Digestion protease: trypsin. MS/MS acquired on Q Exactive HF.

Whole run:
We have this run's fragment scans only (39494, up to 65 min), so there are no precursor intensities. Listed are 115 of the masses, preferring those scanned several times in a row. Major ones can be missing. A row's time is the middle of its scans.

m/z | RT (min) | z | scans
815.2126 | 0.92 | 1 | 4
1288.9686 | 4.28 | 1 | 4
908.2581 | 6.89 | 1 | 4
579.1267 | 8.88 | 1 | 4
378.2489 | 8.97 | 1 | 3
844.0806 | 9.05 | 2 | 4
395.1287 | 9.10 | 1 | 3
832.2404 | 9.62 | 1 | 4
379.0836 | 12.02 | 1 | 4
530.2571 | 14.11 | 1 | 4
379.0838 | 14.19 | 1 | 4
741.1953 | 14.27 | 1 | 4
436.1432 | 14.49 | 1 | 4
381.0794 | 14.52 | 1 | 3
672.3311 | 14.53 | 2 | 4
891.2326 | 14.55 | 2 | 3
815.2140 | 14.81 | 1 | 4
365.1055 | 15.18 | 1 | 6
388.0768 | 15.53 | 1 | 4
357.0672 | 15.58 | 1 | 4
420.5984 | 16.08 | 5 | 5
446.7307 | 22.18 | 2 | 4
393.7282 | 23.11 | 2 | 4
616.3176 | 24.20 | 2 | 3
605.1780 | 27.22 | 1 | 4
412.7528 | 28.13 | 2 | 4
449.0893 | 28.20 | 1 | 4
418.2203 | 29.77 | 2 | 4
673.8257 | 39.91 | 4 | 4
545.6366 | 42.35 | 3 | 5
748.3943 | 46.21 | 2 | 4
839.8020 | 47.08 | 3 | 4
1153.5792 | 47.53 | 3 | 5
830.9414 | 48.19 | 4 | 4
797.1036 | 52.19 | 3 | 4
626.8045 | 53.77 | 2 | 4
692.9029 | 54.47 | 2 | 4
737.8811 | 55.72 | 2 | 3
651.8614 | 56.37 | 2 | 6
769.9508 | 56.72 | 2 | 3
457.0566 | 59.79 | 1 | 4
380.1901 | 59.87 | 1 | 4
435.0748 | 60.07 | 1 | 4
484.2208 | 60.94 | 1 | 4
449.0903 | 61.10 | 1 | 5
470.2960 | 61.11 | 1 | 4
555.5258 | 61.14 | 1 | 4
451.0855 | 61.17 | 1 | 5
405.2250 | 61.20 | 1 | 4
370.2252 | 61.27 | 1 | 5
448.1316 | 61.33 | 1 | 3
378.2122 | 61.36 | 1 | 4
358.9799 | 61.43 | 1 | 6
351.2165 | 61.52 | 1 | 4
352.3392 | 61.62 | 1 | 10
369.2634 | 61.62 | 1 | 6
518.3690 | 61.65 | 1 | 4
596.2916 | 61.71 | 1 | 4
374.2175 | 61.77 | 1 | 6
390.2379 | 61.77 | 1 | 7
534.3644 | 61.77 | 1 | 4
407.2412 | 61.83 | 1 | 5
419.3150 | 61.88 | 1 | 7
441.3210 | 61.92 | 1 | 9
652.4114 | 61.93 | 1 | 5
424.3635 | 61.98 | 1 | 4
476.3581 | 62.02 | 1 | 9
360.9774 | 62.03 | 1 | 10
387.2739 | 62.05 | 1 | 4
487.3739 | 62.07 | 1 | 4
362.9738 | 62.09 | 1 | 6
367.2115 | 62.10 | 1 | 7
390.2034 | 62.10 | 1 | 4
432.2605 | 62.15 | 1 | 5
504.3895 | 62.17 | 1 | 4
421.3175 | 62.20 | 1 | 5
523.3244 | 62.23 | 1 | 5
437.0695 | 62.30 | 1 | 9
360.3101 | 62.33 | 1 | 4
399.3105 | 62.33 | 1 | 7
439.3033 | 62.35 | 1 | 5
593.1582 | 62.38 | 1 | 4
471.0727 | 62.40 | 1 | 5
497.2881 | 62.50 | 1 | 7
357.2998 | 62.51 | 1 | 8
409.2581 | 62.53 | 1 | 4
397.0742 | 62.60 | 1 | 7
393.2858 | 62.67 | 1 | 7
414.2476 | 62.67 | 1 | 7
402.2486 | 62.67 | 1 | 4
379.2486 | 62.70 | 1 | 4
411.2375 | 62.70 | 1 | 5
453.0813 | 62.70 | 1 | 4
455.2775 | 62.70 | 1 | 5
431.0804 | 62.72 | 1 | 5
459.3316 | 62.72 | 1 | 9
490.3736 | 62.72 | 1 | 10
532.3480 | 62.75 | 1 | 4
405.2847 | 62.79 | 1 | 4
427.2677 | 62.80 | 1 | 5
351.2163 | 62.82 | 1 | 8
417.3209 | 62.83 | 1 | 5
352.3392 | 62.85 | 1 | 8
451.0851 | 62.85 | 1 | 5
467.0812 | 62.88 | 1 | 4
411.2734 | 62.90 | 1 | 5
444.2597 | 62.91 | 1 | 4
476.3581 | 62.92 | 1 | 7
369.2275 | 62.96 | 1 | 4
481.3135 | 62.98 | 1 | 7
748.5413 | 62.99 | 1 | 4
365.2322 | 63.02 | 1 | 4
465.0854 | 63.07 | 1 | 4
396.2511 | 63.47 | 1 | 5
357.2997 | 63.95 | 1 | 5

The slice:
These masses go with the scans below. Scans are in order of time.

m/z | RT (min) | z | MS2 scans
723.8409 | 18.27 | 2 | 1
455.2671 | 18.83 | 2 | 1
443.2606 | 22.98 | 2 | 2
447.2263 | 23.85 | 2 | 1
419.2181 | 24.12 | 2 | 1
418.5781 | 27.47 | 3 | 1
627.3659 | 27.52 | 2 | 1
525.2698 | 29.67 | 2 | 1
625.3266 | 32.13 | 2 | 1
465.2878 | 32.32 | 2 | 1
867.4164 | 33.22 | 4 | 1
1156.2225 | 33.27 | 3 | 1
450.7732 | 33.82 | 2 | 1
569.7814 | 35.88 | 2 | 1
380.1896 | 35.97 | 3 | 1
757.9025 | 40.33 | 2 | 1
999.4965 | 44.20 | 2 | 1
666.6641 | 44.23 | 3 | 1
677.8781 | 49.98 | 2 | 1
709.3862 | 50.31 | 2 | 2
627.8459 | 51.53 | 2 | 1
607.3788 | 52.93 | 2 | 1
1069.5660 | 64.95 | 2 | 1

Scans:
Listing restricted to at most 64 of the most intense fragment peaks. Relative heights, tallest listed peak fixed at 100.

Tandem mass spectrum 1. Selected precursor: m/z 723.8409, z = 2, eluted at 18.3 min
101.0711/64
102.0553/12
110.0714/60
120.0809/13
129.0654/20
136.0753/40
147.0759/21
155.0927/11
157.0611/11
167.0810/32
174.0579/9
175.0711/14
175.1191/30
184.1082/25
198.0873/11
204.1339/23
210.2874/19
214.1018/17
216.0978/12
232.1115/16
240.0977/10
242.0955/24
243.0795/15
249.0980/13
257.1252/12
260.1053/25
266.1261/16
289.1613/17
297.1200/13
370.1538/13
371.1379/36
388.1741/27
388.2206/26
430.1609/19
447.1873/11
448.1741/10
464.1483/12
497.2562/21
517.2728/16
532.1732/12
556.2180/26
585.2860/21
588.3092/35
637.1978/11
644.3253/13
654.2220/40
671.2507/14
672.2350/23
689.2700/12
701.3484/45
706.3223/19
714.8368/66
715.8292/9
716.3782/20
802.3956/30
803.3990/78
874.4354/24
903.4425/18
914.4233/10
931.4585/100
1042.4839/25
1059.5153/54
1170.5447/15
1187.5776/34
Interpreted peaks: 175.1191 [y(1)], 289.1613 [y(2)], 517.2728 [y(4)], 588.3092 [y(5)], 803.3990 [y(7)], 874.4354 [y(8)], 931.4585 [y(9)], 1059.5153 [y(10)], 1187.5776 [y(11)], 260.1053 [b(2)], 914.4233 [y(9)-NH3], 1042.4839 [y(10)-NH3], 1170.5447 [y(11)-NH3], 585.2860 [y(11)-H2O++], 242.0955 [b(2)-H2O], 243.0795 [b(2)-NH3], 370.1538 [b(3)-H2O], 371.1379 [b(3)-NH3], 556.2180 [b(5)-NH3], 101.0711 [a(1)], 232.1115 [a(2)], 714.8368 [parent-H2O++], 129.0654 [internal-GA], 198.0873 [internal-SQ-H2O], 216.0978 [internal-SQ], 257.1252 [internal-QQ], 102.0553 [imm. E]
Best candidate: QMQQGASQAEVNR
Estimated probability: 99%
Runners-up: none close

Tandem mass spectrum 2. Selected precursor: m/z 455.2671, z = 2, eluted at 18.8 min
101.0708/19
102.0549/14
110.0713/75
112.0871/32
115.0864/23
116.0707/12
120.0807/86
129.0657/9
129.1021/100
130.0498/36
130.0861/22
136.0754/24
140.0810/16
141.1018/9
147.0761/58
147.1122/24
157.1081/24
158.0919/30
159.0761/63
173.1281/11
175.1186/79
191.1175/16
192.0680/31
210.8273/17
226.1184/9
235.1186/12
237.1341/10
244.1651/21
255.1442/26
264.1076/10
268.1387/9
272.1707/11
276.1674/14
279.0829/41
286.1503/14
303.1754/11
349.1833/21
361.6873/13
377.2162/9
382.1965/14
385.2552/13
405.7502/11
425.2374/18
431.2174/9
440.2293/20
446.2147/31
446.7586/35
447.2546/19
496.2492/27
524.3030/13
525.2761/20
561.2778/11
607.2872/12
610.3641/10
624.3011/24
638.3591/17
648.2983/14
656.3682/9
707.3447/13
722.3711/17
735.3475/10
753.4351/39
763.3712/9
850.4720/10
Interpreted peaks: 175.1186 [y(1)], 272.1707 [y(2)], 385.2552 [y(3)], 656.3682 [y(6)], 377.2162 [y(7)++], 525.2761 [b(5)], 638.3591 [b(6)], 157.1081 [y(1)-H2O], 158.0919 [y(1)-NH3], 255.1442 [y(2)-NH3], 237.1341 [b(2)-NH3], 610.3641 [a(6)], 102.0549 [imm. E], 112.0871 [imm. R-NH3]
Best candidate: RPAAELPR
Estimated probability: 99%
Runners-up: none close

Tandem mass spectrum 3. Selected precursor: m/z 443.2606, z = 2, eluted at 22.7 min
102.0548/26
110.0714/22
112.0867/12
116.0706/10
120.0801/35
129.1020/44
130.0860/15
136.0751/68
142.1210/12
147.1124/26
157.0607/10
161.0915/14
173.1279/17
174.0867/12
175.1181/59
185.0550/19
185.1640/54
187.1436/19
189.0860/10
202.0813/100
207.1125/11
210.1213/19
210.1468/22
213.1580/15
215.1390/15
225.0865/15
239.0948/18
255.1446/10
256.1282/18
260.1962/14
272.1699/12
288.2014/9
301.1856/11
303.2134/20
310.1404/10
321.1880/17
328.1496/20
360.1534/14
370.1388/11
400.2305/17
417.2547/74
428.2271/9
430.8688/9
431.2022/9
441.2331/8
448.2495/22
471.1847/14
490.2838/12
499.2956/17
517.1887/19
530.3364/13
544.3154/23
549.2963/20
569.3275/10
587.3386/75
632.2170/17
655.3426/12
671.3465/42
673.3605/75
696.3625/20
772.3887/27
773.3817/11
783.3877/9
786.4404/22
Interpreted peaks: 175.1181 [y(1)], 288.2014 [y(2)], 544.3154 [y(4)], 673.3605 [y(5)], 786.4404 [y(6)], 213.1580 [b(2)], 655.3426 [y(5)-H2O], 185.1640 [a(2)], 102.0548 [imm. E], 112.0867 [imm. R-NH3]
Best candidate: VLEQQLR
Estimated probability: 95%
Runners-up: none close

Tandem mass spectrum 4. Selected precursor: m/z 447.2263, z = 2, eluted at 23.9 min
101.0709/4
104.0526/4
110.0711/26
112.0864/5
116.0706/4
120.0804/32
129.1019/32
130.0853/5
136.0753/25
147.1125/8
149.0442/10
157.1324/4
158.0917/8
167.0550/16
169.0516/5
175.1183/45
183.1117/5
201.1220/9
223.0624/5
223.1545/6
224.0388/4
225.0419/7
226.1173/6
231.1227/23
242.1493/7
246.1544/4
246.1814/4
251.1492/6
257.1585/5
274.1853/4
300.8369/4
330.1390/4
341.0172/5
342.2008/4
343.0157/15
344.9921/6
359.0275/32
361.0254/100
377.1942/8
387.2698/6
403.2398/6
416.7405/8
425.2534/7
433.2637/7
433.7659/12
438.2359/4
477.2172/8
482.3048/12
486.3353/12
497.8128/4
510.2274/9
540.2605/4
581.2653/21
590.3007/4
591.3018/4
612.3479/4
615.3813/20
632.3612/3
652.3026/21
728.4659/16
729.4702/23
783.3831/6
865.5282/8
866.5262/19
Interpreted peaks: 175.1183 [y(1)], 510.2274 [y(4)], 581.2653 [y(5)], 652.3026 [y(6)], 242.1493 [b(3)], 158.0917 [y(1)-NH3], 330.1390 [y(3)-NH3], 101.0709 [a(2)], 112.0864 [imm. R-NH3], 136.0753 [imm. Y]
Best candidate: GALAAYGDR
Estimated probability: 75%
Runners-up: none close
Another precursor seems to contribute: INDKHIEVIVR, charge 3, m/z 445.93; its peaks: 274.1853 [y(2)], 387.2698 [y(3)], 486.3353 [y(4)], 615.3813 [y(5)], 728.4659 [y(6)], 865.5282 [y(7)]

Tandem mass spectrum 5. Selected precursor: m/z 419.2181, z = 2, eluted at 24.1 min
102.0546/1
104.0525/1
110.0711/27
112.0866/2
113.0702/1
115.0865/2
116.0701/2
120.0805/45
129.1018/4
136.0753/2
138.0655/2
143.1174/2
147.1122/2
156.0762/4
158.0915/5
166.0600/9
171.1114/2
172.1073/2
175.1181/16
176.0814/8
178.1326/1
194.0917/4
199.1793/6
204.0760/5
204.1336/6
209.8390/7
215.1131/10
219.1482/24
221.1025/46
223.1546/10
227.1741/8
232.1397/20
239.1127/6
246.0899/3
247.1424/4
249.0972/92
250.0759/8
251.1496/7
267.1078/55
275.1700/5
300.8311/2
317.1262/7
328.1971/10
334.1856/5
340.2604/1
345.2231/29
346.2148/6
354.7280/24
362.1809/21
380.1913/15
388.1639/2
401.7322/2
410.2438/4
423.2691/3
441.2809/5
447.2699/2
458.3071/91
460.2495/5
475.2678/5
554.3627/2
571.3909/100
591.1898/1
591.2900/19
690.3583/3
Interpreted peaks: 147.1122 [y(1)], 204.1336 [y(2)], 275.1700 [y(3)], 460.2495 [y(5)], 591.2900 [y(6)], 690.3583 [y(7)], 247.1424 [b(2)], 129.1018 [y(1)-H2O], 328.1971 [y(4)-H2O], 219.1482 [a(2)], 104.0525 [imm. M], 120.0805 [imm. F]
Best candidate: FVMNAAGK
Estimated probability: 90%
Runners-up: none close
Another precursor seems to contribute: EHILLGR, charge 2, m/z 419.25; its peaks: 175.1181 [y(1)], 232.1397 [y(2)], 267.1078 [b(2)], 345.2231 [y(3)], 380.1913 [b(3)], 458.3071 [y(4)], 571.3909 [y(5)]

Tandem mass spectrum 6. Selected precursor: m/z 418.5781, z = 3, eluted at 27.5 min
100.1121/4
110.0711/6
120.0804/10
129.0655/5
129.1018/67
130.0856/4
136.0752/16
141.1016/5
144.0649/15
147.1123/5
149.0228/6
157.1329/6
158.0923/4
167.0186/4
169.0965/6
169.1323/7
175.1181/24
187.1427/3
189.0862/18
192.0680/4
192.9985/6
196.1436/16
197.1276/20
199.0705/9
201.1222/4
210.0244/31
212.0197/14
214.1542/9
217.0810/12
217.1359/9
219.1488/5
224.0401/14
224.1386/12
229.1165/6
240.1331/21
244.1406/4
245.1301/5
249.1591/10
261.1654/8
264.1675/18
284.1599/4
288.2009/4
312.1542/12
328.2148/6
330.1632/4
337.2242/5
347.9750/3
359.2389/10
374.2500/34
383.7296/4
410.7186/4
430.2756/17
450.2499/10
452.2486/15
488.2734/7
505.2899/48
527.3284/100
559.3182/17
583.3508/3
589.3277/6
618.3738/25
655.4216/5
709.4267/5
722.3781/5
Interpreted peaks: 175.1181 [y(1)], 288.2009 [y(2)], 359.2389 [y(3)], 430.2756 [y(4)], 527.3284 [y(5)], 264.1675 [y(5)++], 655.4216 [y(6)], 328.2148 [y(6)++], 450.2499 [y(8)++], 158.0923 [y(1)-NH3], 383.7296 [y(7)-H2O++], 224.1386 [b(2)-H2O], 337.2242 [b(3)-H2O], 452.2486 [b(4)-H2O], 214.1542 [a(2)], 240.1331 [internal-PAA]
Best candidate: QLLDEKPAAIR
Estimated probability: 99%
Runners-up: none close

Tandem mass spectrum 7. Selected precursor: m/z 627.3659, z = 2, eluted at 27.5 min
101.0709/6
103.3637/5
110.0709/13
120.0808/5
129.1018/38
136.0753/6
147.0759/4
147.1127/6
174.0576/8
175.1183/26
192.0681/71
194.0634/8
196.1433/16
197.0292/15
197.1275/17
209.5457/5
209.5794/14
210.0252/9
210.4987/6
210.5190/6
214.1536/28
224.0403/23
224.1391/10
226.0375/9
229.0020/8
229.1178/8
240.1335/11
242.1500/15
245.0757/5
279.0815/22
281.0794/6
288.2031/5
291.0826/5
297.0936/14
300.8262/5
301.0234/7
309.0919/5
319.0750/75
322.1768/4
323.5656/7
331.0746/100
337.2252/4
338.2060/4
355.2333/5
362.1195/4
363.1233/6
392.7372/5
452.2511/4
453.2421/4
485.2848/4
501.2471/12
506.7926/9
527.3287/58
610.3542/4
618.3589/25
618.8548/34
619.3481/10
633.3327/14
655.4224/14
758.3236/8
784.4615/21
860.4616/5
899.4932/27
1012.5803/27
Same neutral mass as scan 6, at another charge and at about the same time. Shared peaks include scan 6's y(1), y(2), y(5) and y(6).
Interpreted peaks: 175.1183 [y(1)], 288.2031 [y(2)], 527.3287 [y(5)], 655.4224 [y(6)], 784.4615 [y(7)], 392.7372 [y(7)++], 899.4932 [y(8)], 1012.5803 [y(9)], 506.7926 [y(9)++], 242.1500 [b(2)], 355.2333 [b(3)], 224.1391 [b(2)-H2O], 337.2252 [b(3)-H2O], 338.2060 [b(3)-NH3], 452.2511 [b(4)-H2O], 101.0709 [a(1)], 214.1536 [a(2)], 618.3589 [parent-H2O++], 618.8548 [parent-NH3++], 240.1335 [internal-PAA]
Best candidate: QLLDEKPAAIR
Estimated probability: 99%
Runners-up: none close

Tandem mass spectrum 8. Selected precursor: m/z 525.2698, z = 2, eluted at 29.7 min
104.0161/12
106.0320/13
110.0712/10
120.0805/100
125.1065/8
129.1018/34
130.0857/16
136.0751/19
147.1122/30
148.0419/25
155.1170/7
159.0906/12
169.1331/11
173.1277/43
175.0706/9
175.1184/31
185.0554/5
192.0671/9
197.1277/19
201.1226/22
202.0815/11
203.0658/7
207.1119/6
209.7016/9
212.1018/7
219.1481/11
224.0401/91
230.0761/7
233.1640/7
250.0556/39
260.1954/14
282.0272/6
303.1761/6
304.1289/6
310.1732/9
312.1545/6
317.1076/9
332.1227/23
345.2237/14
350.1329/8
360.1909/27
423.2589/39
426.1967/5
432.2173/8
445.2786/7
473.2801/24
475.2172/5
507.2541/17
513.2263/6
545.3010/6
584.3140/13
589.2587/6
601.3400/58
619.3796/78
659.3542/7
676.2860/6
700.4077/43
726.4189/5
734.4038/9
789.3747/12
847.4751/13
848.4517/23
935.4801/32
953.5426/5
Interpreted peaks: 175.1184 [y(1)], 345.2237 [y(3)], 473.2801 [y(4)], 601.3400 [y(5)], 700.4077 [y(6)], 847.4751 [y(7)], 203.0658 [b(2)], 350.1329 [b(3)], 584.3140 [y(5)-NH3], 185.0554 [b(2)-H2O], 332.1227 [b(3)-H2O], 175.0706 [a(2)], 120.0805 [imm. F]
Best candidate: DSFVQQGIR
Estimated probability: 99%
Runners-up: none close
Another precursor seems to contribute: LSNDPVYLK, charge 2, m/z 524.79; its peaks: 147.1122 [y(1)], 201.1226 [b(2)], 260.1954 [y(2)], 423.2589 [y(3)], 619.3796 [y(5)], 734.4038 [y(6)], 789.3747 [b(7)], 848.4517 [y(7)], 935.4801 [y(8)]

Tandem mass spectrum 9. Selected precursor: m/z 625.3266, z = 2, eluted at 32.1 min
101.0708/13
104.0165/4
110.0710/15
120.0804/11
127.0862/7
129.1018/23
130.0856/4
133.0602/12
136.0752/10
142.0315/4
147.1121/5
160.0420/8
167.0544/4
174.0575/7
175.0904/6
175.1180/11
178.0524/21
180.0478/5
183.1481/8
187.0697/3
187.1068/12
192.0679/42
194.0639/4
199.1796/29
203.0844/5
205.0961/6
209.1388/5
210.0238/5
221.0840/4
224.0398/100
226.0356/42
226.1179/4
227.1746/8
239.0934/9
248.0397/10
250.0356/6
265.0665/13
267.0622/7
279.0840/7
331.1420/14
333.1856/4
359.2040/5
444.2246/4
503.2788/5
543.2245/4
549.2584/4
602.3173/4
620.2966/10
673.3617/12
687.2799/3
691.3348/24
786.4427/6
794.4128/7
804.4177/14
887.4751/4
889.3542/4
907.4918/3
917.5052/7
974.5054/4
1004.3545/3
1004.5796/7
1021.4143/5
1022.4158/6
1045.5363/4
Interpreted peaks: no assignments
Best candidate: no confident match

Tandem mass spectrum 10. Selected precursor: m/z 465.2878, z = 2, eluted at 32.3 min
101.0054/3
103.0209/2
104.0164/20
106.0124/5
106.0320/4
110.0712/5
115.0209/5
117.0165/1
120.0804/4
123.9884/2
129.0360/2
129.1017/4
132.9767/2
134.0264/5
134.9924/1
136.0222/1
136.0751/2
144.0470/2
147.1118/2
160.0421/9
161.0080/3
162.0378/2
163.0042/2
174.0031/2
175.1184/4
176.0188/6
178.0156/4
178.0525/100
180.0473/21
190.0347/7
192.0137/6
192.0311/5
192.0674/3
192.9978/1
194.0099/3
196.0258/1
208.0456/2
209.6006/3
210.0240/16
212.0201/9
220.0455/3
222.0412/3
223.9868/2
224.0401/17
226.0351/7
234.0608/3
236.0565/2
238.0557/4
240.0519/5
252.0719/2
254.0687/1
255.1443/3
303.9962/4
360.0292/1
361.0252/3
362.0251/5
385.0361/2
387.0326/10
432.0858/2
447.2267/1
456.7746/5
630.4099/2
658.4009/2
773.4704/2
Interpreted peaks: no assignments
Best candidate: unassigned

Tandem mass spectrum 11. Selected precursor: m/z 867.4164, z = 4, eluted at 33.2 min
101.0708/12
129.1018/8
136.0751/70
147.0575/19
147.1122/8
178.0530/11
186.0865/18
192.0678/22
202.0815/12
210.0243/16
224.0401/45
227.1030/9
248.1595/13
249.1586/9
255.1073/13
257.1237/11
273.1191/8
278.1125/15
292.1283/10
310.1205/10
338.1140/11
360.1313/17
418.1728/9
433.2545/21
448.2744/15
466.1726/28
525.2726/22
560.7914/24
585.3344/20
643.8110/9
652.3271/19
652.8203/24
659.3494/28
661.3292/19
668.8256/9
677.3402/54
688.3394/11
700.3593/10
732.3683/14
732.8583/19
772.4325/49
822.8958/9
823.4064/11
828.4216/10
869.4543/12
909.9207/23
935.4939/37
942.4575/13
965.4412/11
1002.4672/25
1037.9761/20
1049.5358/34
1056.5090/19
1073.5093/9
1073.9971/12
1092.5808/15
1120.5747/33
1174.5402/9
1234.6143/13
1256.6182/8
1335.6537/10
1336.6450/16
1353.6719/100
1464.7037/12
Interpreted peaks: 147.1122 [y(1)], 248.1595 [y(2)], 448.2744 [y(4)], 585.3344 [y(5)], 700.3593 [y(6)], 828.4216 [y(7)], 942.4575 [y(8)], 1056.5090 [y(9)], 1256.6182 [y(11)], 1353.6719 [y(12)], 677.3402 [y(12)++], 822.8958 [y(14)++], 909.9207 [y(15)++], 1002.4672 [y(17)++], 1037.9761 [y(18)++], 1073.5093 [y(19)++], 433.2545 [b(3)], 659.3494 [b(5)], 772.4325 [b(6)], 935.4939 [b(7)], 1049.5358 [b(8)], 525.2726 [b(8)++], 1120.5747 [b(9)], 560.7914 [b(9)++], 1234.6143 [b(10)], 661.3292 [b(11)++], 732.3683 [b(13)++], 129.1018 [y(1)-H2O], 1335.6537 [y(12)-H2O], 1336.6450 [y(12)-NH3], 668.8256 [y(12)-NH3++], 1464.7037 [y(13)-NH3], 732.8583 [y(13)-NH3++], 965.4412 [y(16)-NH3++], 652.3271 [b(11)-H2O++], 652.8203 [b(11)-NH3++], 688.3394 [b(12)-NH3++], 249.1586 [a(2)], 1092.5808 [a(9)], 186.0865 [internal-NA], 202.0815 [internal-NS], 227.1030 [internal-PE], 255.1073 [internal-ANS-H2O], 257.1237 [internal-AGQ], 273.1191 [internal-ANS], 278.1125 [internal-YN], 292.1283 [internal-YQ], 310.1205 [internal-C[+71.0371]Y-CO], 338.1140 [internal-C[+71.0371]Y], 360.1313 [internal-GQC[+71.0371]], 466.1726 [internal-QC[+71.0371]Y], 101.0708 [imm. Q], 136.0751 [imm. Y]
Best candidate: IYRPEIYNANSAAGQC[+71.0371]YQPSLNNQDHSLTK
Estimated probability: 90%
Runners-up: none close

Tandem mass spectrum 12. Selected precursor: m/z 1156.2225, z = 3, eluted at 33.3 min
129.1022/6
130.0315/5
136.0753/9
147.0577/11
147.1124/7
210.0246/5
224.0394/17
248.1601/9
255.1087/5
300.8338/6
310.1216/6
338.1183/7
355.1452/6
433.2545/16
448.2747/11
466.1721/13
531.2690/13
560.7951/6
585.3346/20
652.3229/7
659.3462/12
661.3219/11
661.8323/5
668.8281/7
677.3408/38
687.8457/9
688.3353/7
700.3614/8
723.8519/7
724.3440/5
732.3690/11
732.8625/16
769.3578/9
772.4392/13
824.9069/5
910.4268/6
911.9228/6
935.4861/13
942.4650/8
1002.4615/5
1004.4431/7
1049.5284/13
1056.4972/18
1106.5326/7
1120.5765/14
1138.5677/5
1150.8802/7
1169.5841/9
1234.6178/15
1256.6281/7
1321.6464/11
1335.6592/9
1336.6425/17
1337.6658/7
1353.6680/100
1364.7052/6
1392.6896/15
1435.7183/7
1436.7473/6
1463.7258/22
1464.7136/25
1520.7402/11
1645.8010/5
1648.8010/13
The same neutral mass as scan 11, in a different charge state and at about the same time. Shared peaks include that scan's y(5), y(6), y(8), y(9), y(11), y(12), y(12)++ and y(17)++.
Interpreted peaks: 147.1124 [y(1)], 248.1601 [y(2)], 448.2747 [y(4)], 585.3346 [y(5)], 700.3614 [y(6)], 942.4650 [y(8)], 1056.4972 [y(9)], 1169.5841 [y(10)], 1256.6281 [y(11)], 1353.6680 [y(12)], 677.3408 [y(12)++], 1002.4615 [y(17)++], 433.2545 [b(3)], 659.3462 [b(5)], 772.4392 [b(6)], 935.4861 [b(7)], 1049.5284 [b(8)], 1120.5765 [b(9)], 560.7951 [b(9)++], 1234.6178 [b(10)], 1321.6464 [b(11)], 661.3219 [b(11)++], 1392.6896 [b(12)], 1463.7258 [b(13)], 732.3690 [b(13)++], 1520.7402 [b(14)], 1648.8010 [b(15)], 824.9069 [b(15)++], 911.9228 [b(16)++], 129.1022 [y(1)-H2O], 1335.6592 [y(12)-H2O], 1336.6425 [y(12)-NH3], 668.8281 [y(12)-NH3++], 1464.7136 [y(13)-NH3], 732.8625 [y(13)-NH3++], 652.3229 [b(11)-H2O++], 687.8457 [b(12)-H2O++], 688.3353 [b(12)-NH3++], 723.8519 [b(13)-NH3++], 310.1216 [internal-C[+71.0371]Y-CO], 338.1183 [internal-C[+71.0371]Y], 466.1721 [internal-QC[+71.0371]Y], 136.0753 [imm. Y]
Best candidate: IYRPEIYNANSAAGQC[+71.0371]YQPSLNNQDHSLTK
Estimated probability: 90%
Runners-up: none close

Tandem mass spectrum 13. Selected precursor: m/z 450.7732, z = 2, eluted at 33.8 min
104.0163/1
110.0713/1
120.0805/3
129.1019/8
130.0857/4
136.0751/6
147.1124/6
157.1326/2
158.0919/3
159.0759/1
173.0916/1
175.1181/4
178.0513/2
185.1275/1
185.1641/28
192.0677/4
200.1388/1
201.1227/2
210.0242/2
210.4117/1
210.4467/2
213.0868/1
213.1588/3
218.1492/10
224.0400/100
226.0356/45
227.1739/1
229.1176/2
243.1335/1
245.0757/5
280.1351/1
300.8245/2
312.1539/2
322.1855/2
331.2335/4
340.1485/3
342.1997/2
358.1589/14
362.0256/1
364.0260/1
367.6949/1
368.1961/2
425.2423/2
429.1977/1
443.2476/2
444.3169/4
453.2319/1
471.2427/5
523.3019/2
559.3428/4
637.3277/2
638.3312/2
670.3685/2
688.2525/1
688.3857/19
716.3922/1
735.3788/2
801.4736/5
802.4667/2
Interpreted peaks: 147.1124 [y(1)], 218.1492 [y(2)], 331.2335 [y(3)], 444.3169 [y(4)], 559.3428 [y(5)], 688.3857 [y(6)], 801.4736 [y(7)], 213.1588 [b(2)], 342.1997 [b(3)], 129.1019 [y(1)-H2O], 130.0857 [y(1)-NH3], 200.1388 [y(2)-H2O], 201.1227 [y(2)-NH3], 670.3685 [y(6)-H2O], 185.1641 [a(2)], 340.1485 [internal-IED-H2O], 358.1589 [internal-IED], 471.2427 [internal-IEDL]
Best candidate: VIEDLIAK
Estimated probability: 98%
Runners-up: none close

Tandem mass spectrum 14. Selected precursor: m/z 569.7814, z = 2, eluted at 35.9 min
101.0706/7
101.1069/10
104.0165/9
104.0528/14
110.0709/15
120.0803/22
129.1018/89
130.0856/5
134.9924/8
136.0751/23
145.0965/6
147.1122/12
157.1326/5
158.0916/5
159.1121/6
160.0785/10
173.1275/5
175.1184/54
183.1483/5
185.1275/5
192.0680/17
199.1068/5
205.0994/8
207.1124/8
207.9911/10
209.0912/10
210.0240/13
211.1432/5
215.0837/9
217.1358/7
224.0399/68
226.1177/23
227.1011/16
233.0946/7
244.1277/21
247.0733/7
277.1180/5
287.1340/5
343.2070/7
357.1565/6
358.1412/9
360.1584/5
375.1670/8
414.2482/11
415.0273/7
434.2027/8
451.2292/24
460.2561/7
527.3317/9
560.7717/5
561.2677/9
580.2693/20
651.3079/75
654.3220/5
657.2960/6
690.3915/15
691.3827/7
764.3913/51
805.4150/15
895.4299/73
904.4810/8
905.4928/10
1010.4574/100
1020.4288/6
Interpreted peaks: 175.1184 [y(1)], 451.2292 [y(3)], 580.2693 [y(4)], 651.3079 [y(5)], 764.3913 [y(6)], 895.4299 [y(7)], 1010.4574 [y(8)], 244.1277 [b(2)], 375.1670 [b(3)], 158.0916 [y(1)-NH3], 287.1340 [y(2)-NH3], 434.2027 [y(3)-NH3], 226.1177 [b(2)-H2O], 227.1011 [b(2)-NH3], 357.1565 [b(3)-H2O], 358.1412 [b(3)-NH3], 101.1069 [a(1)], 560.7717 [parent-H2O++], 561.2677 [parent-NH3++], 157.1326 [internal-LA-CO], 185.1275 [internal-LA], 247.0733 [internal-DM], 277.1180 [internal-EF], 360.1584 [internal-DML], 104.0528 [imm. M], 120.0803 [imm. F]
Best candidate: KDMLAEFER
Estimated probability: 99%
Runners-up: none close

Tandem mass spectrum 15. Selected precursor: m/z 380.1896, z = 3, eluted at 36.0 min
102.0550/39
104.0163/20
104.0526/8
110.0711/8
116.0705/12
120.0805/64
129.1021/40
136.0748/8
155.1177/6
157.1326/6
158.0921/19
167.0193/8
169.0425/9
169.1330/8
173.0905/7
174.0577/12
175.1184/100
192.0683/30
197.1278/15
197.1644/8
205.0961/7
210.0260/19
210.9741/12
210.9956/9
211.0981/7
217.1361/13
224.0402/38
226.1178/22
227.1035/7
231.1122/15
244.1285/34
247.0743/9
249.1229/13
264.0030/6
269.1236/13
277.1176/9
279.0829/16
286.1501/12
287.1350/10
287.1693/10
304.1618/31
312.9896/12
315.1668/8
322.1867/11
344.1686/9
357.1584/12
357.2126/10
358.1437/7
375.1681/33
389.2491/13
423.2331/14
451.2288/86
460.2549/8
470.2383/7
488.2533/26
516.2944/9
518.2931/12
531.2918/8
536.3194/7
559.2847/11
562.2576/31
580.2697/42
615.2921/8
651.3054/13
The same neutral mass as scan 14, at another charge and at about the same time. Recurring here: scan 14's b(2), b(3), y(1), y(3), y(4) and y(5).
Interpreted peaks: 175.1184 [y(1)], 304.1618 [y(2)], 451.2288 [y(3)], 226.1178 [y(3)++], 580.2697 [y(4)], 651.3054 [y(5)], 244.1285 [b(2)], 375.1681 [b(3)], 488.2533 [b(4)], 559.2847 [b(5)], 158.0921 [y(1)-NH3], 286.1501 [y(2)-H2O], 287.1350 [y(2)-NH3], 562.2576 [y(4)-H2O], 227.1035 [b(2)-NH3], 357.1584 [b(3)-H2O], 358.1437 [b(3)-NH3], 470.2383 [b(4)-H2O], 460.2549 [a(4)], 531.2918 [a(5)], 247.0743 [internal-DM], 249.1229 [internal-EF-CO], 277.1176 [internal-EF], 102.0550 [imm. E], 104.0526 [imm. M], 120.0805 [imm. F]
Best candidate: KDMLAEFER
Estimated probability: 99%
Runners-up: none close

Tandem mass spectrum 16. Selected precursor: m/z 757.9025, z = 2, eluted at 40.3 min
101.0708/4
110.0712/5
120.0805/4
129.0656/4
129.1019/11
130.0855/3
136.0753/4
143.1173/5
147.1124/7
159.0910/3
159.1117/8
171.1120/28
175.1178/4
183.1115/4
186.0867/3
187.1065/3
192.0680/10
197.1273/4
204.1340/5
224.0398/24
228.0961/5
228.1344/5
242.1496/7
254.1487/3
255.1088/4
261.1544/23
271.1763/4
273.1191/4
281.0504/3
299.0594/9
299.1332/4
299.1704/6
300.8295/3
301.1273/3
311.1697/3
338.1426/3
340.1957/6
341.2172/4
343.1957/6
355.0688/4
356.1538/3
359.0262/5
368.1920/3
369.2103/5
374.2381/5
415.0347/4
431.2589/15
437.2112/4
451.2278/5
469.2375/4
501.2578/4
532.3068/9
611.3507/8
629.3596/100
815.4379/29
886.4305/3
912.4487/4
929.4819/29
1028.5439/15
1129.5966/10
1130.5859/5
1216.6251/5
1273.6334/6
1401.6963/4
Interpreted peaks: 147.1124 [y(1)], 204.1340 [y(2)], 261.1544 [y(3)], 374.2381 [y(4)], 431.2589 [y(5)], 532.3068 [y(6)], 629.3596 [y(7)], 815.4379 [y(8)], 929.4819 [y(9)], 1028.5439 [y(10)], 1129.5966 [y(11)], 1216.6251 [y(12)], 1401.6963 [y(15)], 171.1120 [b(2)], 242.1496 [b(3)], 299.1704 [b(4)], 886.4305 [b(9)], 129.1019 [y(1)-H2O], 130.0855 [y(1)-NH3], 187.1065 [y(2)-NH3], 611.3507 [y(7)-H2O], 912.4487 [y(9)-NH3], 368.1920 [b(5)-H2O], 469.2375 [b(6)-H2O], 143.1173 [a(2)], 271.1763 [a(4)], 101.0708 [internal-GA-CO], 129.0656 [internal-GA], 186.0867 [internal-GAG], 228.1344 [internal-GLG], 273.1191 [internal-GAGS], 301.1273 [internal-NW], 369.2103 [internal-PTGL], 159.0910 [imm. W]
Best candidate: IGAGSTVNWPTGLGGK
Estimated probability: 99%
Runners-up: none close

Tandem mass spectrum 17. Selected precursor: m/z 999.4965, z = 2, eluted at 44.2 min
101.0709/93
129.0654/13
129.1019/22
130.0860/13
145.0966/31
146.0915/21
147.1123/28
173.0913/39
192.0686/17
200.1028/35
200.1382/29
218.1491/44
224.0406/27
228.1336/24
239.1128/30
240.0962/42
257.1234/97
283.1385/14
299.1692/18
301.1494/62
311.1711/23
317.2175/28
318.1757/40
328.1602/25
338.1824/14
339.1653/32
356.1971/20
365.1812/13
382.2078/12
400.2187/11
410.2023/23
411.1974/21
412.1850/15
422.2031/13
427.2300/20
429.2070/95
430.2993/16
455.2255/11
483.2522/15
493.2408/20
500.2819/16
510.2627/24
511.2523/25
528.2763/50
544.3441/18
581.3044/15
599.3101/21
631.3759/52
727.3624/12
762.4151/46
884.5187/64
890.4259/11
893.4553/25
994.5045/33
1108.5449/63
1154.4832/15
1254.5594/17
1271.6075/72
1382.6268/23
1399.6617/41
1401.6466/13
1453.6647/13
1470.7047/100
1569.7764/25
Interpreted peaks: 147.1123 [y(1)], 218.1491 [y(2)], 317.2175 [y(3)], 430.2993 [y(4)], 544.3441 [y(5)], 631.3759 [y(6)], 762.4151 [y(7)], 893.4553 [y(8)], 994.5045 [y(9)], 1108.5449 [y(10)], 1271.6075 [y(11)], 1399.6617 [y(12)], 1470.7047 [y(13)], 1569.7764 [y(14)], 173.0913 [b(2)], 301.1494 [b(3)], 429.2070 [b(4)], 528.2763 [b(5)], 599.3101 [b(6)], 890.4259 [b(8)], 129.1019 [y(1)-H2O], 130.0860 [y(1)-NH3], 200.1382 [y(2)-H2O], 1382.6268 [y(12)-NH3], 1453.6647 [y(13)-NH3], 283.1385 [b(3)-H2O], 411.1974 [b(4)-H2O], 412.1850 [b(4)-NH3], 510.2627 [b(5)-H2O], 511.2523 [b(5)-NH3], 581.3044 [b(6)-H2O], 145.0966 [a(2)], 500.2819 [a(5)], 200.1028 [internal-AQ], 228.1336 [internal-QV], 257.1234 [internal-QQ], 299.1692 [internal-QVA], 328.1602 [internal-AQQ], 427.2300 [internal-AQQV], 101.0709 [imm. Q]
Best candidate: TAQQVAQYNTMMSNLVAK
Estimated probability: 99%
Runners-up: none close

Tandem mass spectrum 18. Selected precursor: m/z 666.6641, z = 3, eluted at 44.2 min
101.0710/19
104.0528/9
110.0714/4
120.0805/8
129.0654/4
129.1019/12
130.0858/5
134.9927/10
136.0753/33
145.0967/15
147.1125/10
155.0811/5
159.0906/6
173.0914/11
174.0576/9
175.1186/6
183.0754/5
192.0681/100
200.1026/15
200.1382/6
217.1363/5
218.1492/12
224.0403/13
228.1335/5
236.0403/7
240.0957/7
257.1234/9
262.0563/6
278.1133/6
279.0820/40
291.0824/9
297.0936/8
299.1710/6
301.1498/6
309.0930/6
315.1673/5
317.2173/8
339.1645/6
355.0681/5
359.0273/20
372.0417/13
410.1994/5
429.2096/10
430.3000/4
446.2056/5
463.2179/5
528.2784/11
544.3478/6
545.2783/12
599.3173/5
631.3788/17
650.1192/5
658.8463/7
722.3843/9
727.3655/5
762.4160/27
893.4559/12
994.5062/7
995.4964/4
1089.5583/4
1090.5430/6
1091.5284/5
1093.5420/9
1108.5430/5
The same neutral mass as scan 17, in a different charge state and at about the same time. Shared peaks include that scan's y(3), y(4), y(5), y(6), y(7), y(8), y(9) and y(10).
Interpreted peaks: 147.1125 [y(1)], 218.1492 [y(2)], 317.2173 [y(3)], 430.3000 [y(4)], 544.3478 [y(5)], 631.3788 [y(6)], 762.4160 [y(7)], 893.4559 [y(8)], 994.5062 [y(9)], 1108.5430 [y(10)], 173.0914 [b(2)], 301.1498 [b(3)], 429.2096 [b(4)], 528.2784 [b(5)], 599.3173 [b(6)], 727.3655 [b(7)], 129.1019 [y(1)-H2O], 130.0858 [y(1)-NH3], 200.1382 [y(2)-H2O], 1090.5430 [y(10)-H2O], 1091.5284 [y(10)-NH3], 155.0811 [b(2)-H2O], 145.0967 [a(2)], 299.1710 [internal-QVA], 315.1673 [internal-SNL], 446.2056 [internal-MSNL], 101.0710 [imm. Q], 104.0528 [imm. M], 136.0753 [imm. Y]
Best candidate: TAQQVAQYNTMMSNLVAK
Estimated probability: 99%
Runners-up: none close

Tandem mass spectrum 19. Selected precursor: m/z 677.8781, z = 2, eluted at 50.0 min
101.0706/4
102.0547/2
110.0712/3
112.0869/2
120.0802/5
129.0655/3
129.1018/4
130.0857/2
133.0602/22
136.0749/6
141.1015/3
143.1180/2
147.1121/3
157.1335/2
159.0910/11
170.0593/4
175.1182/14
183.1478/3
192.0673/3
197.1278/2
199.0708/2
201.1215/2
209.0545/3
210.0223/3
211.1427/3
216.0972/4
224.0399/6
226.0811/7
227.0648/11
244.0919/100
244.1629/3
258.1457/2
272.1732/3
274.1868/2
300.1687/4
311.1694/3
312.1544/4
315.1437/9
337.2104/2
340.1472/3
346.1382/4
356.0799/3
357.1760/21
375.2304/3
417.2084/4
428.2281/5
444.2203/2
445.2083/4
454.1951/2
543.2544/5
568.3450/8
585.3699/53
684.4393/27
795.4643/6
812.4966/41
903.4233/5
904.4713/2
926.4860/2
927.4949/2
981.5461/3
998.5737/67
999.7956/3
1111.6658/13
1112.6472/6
Interpreted peaks: 175.1182 [y(1)], 274.1868 [y(2)], 375.2304 [y(3)], 585.3699 [y(5)], 684.4393 [y(6)], 812.4966 [y(7)], 998.5737 [y(8)], 1111.6658 [y(9)], 244.0919 [b(2)], 357.1760 [b(3)], 543.2544 [b(4)], 568.3450 [y(5)-NH3], 795.4643 [y(7)-NH3], 981.5461 [y(8)-NH3], 226.0811 [b(2)-H2O], 227.0648 [b(2)-NH3], 340.1472 [b(3)-NH3], 216.0972 [a(2)], 183.1478 [internal-PL-CO], 197.1278 [internal-VP], 201.1215 [internal-TV], 211.1427 [internal-PL], 272.1732 [internal-IW-CO], 300.1687 [internal-IW], 315.1437 [internal-WQ], 428.2281 [internal-QIW], 101.0706 [imm. Q], 112.0869 [imm. R-NH3], 159.0910 [imm. W]
Best candidate: DQIWQVPLTVR
Estimated probability: 99%
Runners-up: none close

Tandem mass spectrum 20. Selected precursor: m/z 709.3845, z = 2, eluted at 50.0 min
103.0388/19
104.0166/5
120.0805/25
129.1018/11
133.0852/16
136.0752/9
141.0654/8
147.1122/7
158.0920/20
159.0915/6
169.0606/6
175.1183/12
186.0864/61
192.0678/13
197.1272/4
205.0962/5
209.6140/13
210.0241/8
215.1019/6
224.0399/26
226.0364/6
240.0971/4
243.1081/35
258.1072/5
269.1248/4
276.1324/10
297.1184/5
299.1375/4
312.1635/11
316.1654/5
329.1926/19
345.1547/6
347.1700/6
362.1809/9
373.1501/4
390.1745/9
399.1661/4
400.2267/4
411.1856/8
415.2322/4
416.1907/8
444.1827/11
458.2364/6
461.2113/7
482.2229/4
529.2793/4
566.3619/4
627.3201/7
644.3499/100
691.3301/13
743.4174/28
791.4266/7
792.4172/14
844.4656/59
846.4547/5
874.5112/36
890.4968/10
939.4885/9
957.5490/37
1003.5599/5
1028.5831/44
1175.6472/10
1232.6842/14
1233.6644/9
Interpreted peaks: 175.1183 [y(1)], 329.1926 [y(3)], 400.2267 [y(4)], 644.3499 [y(6)], 743.4174 [y(7)], 844.4656 [y(8)], 957.5490 [y(9)], 1028.5831 [y(10)], 1175.6472 [y(11)], 1232.6842 [y(12)], 186.0864 [b(2)], 243.1081 [b(3)], 390.1745 [b(4)], 461.2113 [b(5)], 312.1635 [y(3)-NH3], 627.3201 [y(6)-NH3], 169.0606 [b(2)-NH3], 373.1501 [b(4)-NH3], 444.1827 [b(5)-NH3], 158.0920 [a(2)], 362.1809 [a(4)], 197.1272 [internal-VP], 205.0962 [internal-GF], 276.1324 [internal-AGF], 316.1654 [internal-PFA], 347.1700 [internal-AGFA], 415.2322 [internal-VPFA], 120.0805 [imm. F]
Best candidate: NAGFALTVPFAPGR
Estimated probability: 99%
Runners-up: none close

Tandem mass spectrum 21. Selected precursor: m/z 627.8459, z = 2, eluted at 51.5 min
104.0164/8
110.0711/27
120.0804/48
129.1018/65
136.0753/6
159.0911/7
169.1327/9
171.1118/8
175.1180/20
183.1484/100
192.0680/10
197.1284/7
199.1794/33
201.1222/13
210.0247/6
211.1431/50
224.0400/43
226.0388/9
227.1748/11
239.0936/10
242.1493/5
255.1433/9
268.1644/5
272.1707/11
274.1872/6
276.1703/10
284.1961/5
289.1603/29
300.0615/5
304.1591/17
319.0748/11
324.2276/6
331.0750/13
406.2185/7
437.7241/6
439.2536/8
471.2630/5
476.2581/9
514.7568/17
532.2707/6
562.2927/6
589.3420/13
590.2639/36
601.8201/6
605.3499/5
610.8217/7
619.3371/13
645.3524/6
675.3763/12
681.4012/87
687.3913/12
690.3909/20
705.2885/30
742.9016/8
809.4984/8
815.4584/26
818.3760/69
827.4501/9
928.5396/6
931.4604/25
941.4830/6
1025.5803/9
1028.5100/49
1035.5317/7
Interpreted peaks: 175.1180 [y(1)], 289.1603 [y(2)], 590.2639 [y(4)], 705.2885 [y(5)], 818.3760 [y(6)], 931.4604 [y(7)], 1028.5100 [y(8)], 514.7568 [y(8)++], 227.1748 [b(2)], 324.2276 [b(3)], 562.2927 [y(9)-H2O++], 199.1794 [a(2)], 619.3371 [parent-NH3++], 439.2536 [internal-PIID], 159.0911 [imm. W]
Best candidate: ILPIIDWDNR
Estimated probability: 85%
Runners-up: LLPIIDWDNR [15%]
The sequence fits with Ile and with Leu.

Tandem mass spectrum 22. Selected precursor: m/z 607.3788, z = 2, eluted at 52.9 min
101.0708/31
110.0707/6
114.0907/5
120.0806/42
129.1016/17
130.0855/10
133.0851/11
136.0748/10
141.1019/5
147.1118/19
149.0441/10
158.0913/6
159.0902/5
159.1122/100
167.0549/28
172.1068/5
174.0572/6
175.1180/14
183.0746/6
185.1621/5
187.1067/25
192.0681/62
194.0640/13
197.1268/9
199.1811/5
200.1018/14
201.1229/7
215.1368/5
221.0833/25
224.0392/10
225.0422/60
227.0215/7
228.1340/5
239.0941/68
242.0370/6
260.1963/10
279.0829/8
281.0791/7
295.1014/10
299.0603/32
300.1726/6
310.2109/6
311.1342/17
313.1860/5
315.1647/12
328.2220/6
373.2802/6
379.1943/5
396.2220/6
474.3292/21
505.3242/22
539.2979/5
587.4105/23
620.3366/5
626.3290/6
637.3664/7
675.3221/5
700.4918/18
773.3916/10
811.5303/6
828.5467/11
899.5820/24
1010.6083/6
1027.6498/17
Interpreted peaks: 147.1118 [y(1)], 260.1963 [y(2)], 373.2802 [y(3)], 474.3292 [y(4)], 587.4105 [y(5)], 700.4918 [y(6)], 828.5467 [y(7)], 899.5820 [y(8)], 1027.6498 [y(9)], 187.1067 [b(2)], 315.1647 [b(3)], 129.1016 [y(1)-H2O], 130.0855 [y(1)-NH3], 811.5303 [y(7)-NH3], 1010.6083 [y(9)-NH3], 505.3242 [y(9)-H2O++], 159.1122 [a(2)], 310.2109 [internal-ILT-H2O], 313.1860 [internal-AQI], 328.2220 [internal-ILT], 101.0708 [imm. Q]
Best candidate: SVQAQILTLLK
Estimated probability: 99%
Runners-up: none close

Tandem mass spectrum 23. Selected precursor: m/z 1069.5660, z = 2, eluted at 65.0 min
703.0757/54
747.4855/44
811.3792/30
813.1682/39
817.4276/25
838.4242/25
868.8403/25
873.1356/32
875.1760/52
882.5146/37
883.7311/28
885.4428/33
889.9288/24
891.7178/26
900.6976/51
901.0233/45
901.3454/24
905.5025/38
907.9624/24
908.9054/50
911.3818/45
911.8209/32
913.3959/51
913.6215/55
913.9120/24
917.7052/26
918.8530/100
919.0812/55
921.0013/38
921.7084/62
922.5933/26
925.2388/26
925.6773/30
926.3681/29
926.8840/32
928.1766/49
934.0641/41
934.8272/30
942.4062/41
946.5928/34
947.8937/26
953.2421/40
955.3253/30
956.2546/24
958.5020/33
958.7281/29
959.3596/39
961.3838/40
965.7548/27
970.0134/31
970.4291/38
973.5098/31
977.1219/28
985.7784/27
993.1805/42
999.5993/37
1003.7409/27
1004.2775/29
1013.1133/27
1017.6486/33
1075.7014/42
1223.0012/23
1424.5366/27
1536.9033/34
Interpreted peaks: no assignments
Best candidate: none found

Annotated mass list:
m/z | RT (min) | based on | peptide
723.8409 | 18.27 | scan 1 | QMQQGASQAEVNR
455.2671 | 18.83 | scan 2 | RPAAELPR
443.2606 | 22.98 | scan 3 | VLEQQLR
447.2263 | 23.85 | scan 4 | GALAAYGDR (uncertain)
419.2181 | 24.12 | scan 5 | FVMNAAGK
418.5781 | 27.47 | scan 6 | QLLDEKPAAIR
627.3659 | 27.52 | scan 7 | QLLDEKPAAIR
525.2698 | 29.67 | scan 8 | DSFVQQGIR
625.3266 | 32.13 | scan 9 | not assigned
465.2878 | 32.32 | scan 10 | not assigned
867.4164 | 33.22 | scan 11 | IYRPEIYNANSAAGQC[+71.0371]YQPSLNNQDHSLTK
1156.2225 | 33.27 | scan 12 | IYRPEIYNANSAAGQC[+71.0371]YQPSLNNQDHSLTK
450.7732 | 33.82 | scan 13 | VIEDLIAK
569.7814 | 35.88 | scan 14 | KDMLAEFER
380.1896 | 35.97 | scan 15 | KDMLAEFER
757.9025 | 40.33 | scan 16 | IGAGSTVNWPTGLGGK
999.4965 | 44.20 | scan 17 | TAQQVAQYNTMMSNLVAK
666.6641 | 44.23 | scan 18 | TAQQVAQYNTMMSNLVAK
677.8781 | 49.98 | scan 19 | DQIWQVPLTVR
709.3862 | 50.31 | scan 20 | NAGFALTVPFAPGR
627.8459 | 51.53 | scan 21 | ILPIIDWDNR
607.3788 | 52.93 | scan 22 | SVQAQILTLLK
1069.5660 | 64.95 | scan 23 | not assigned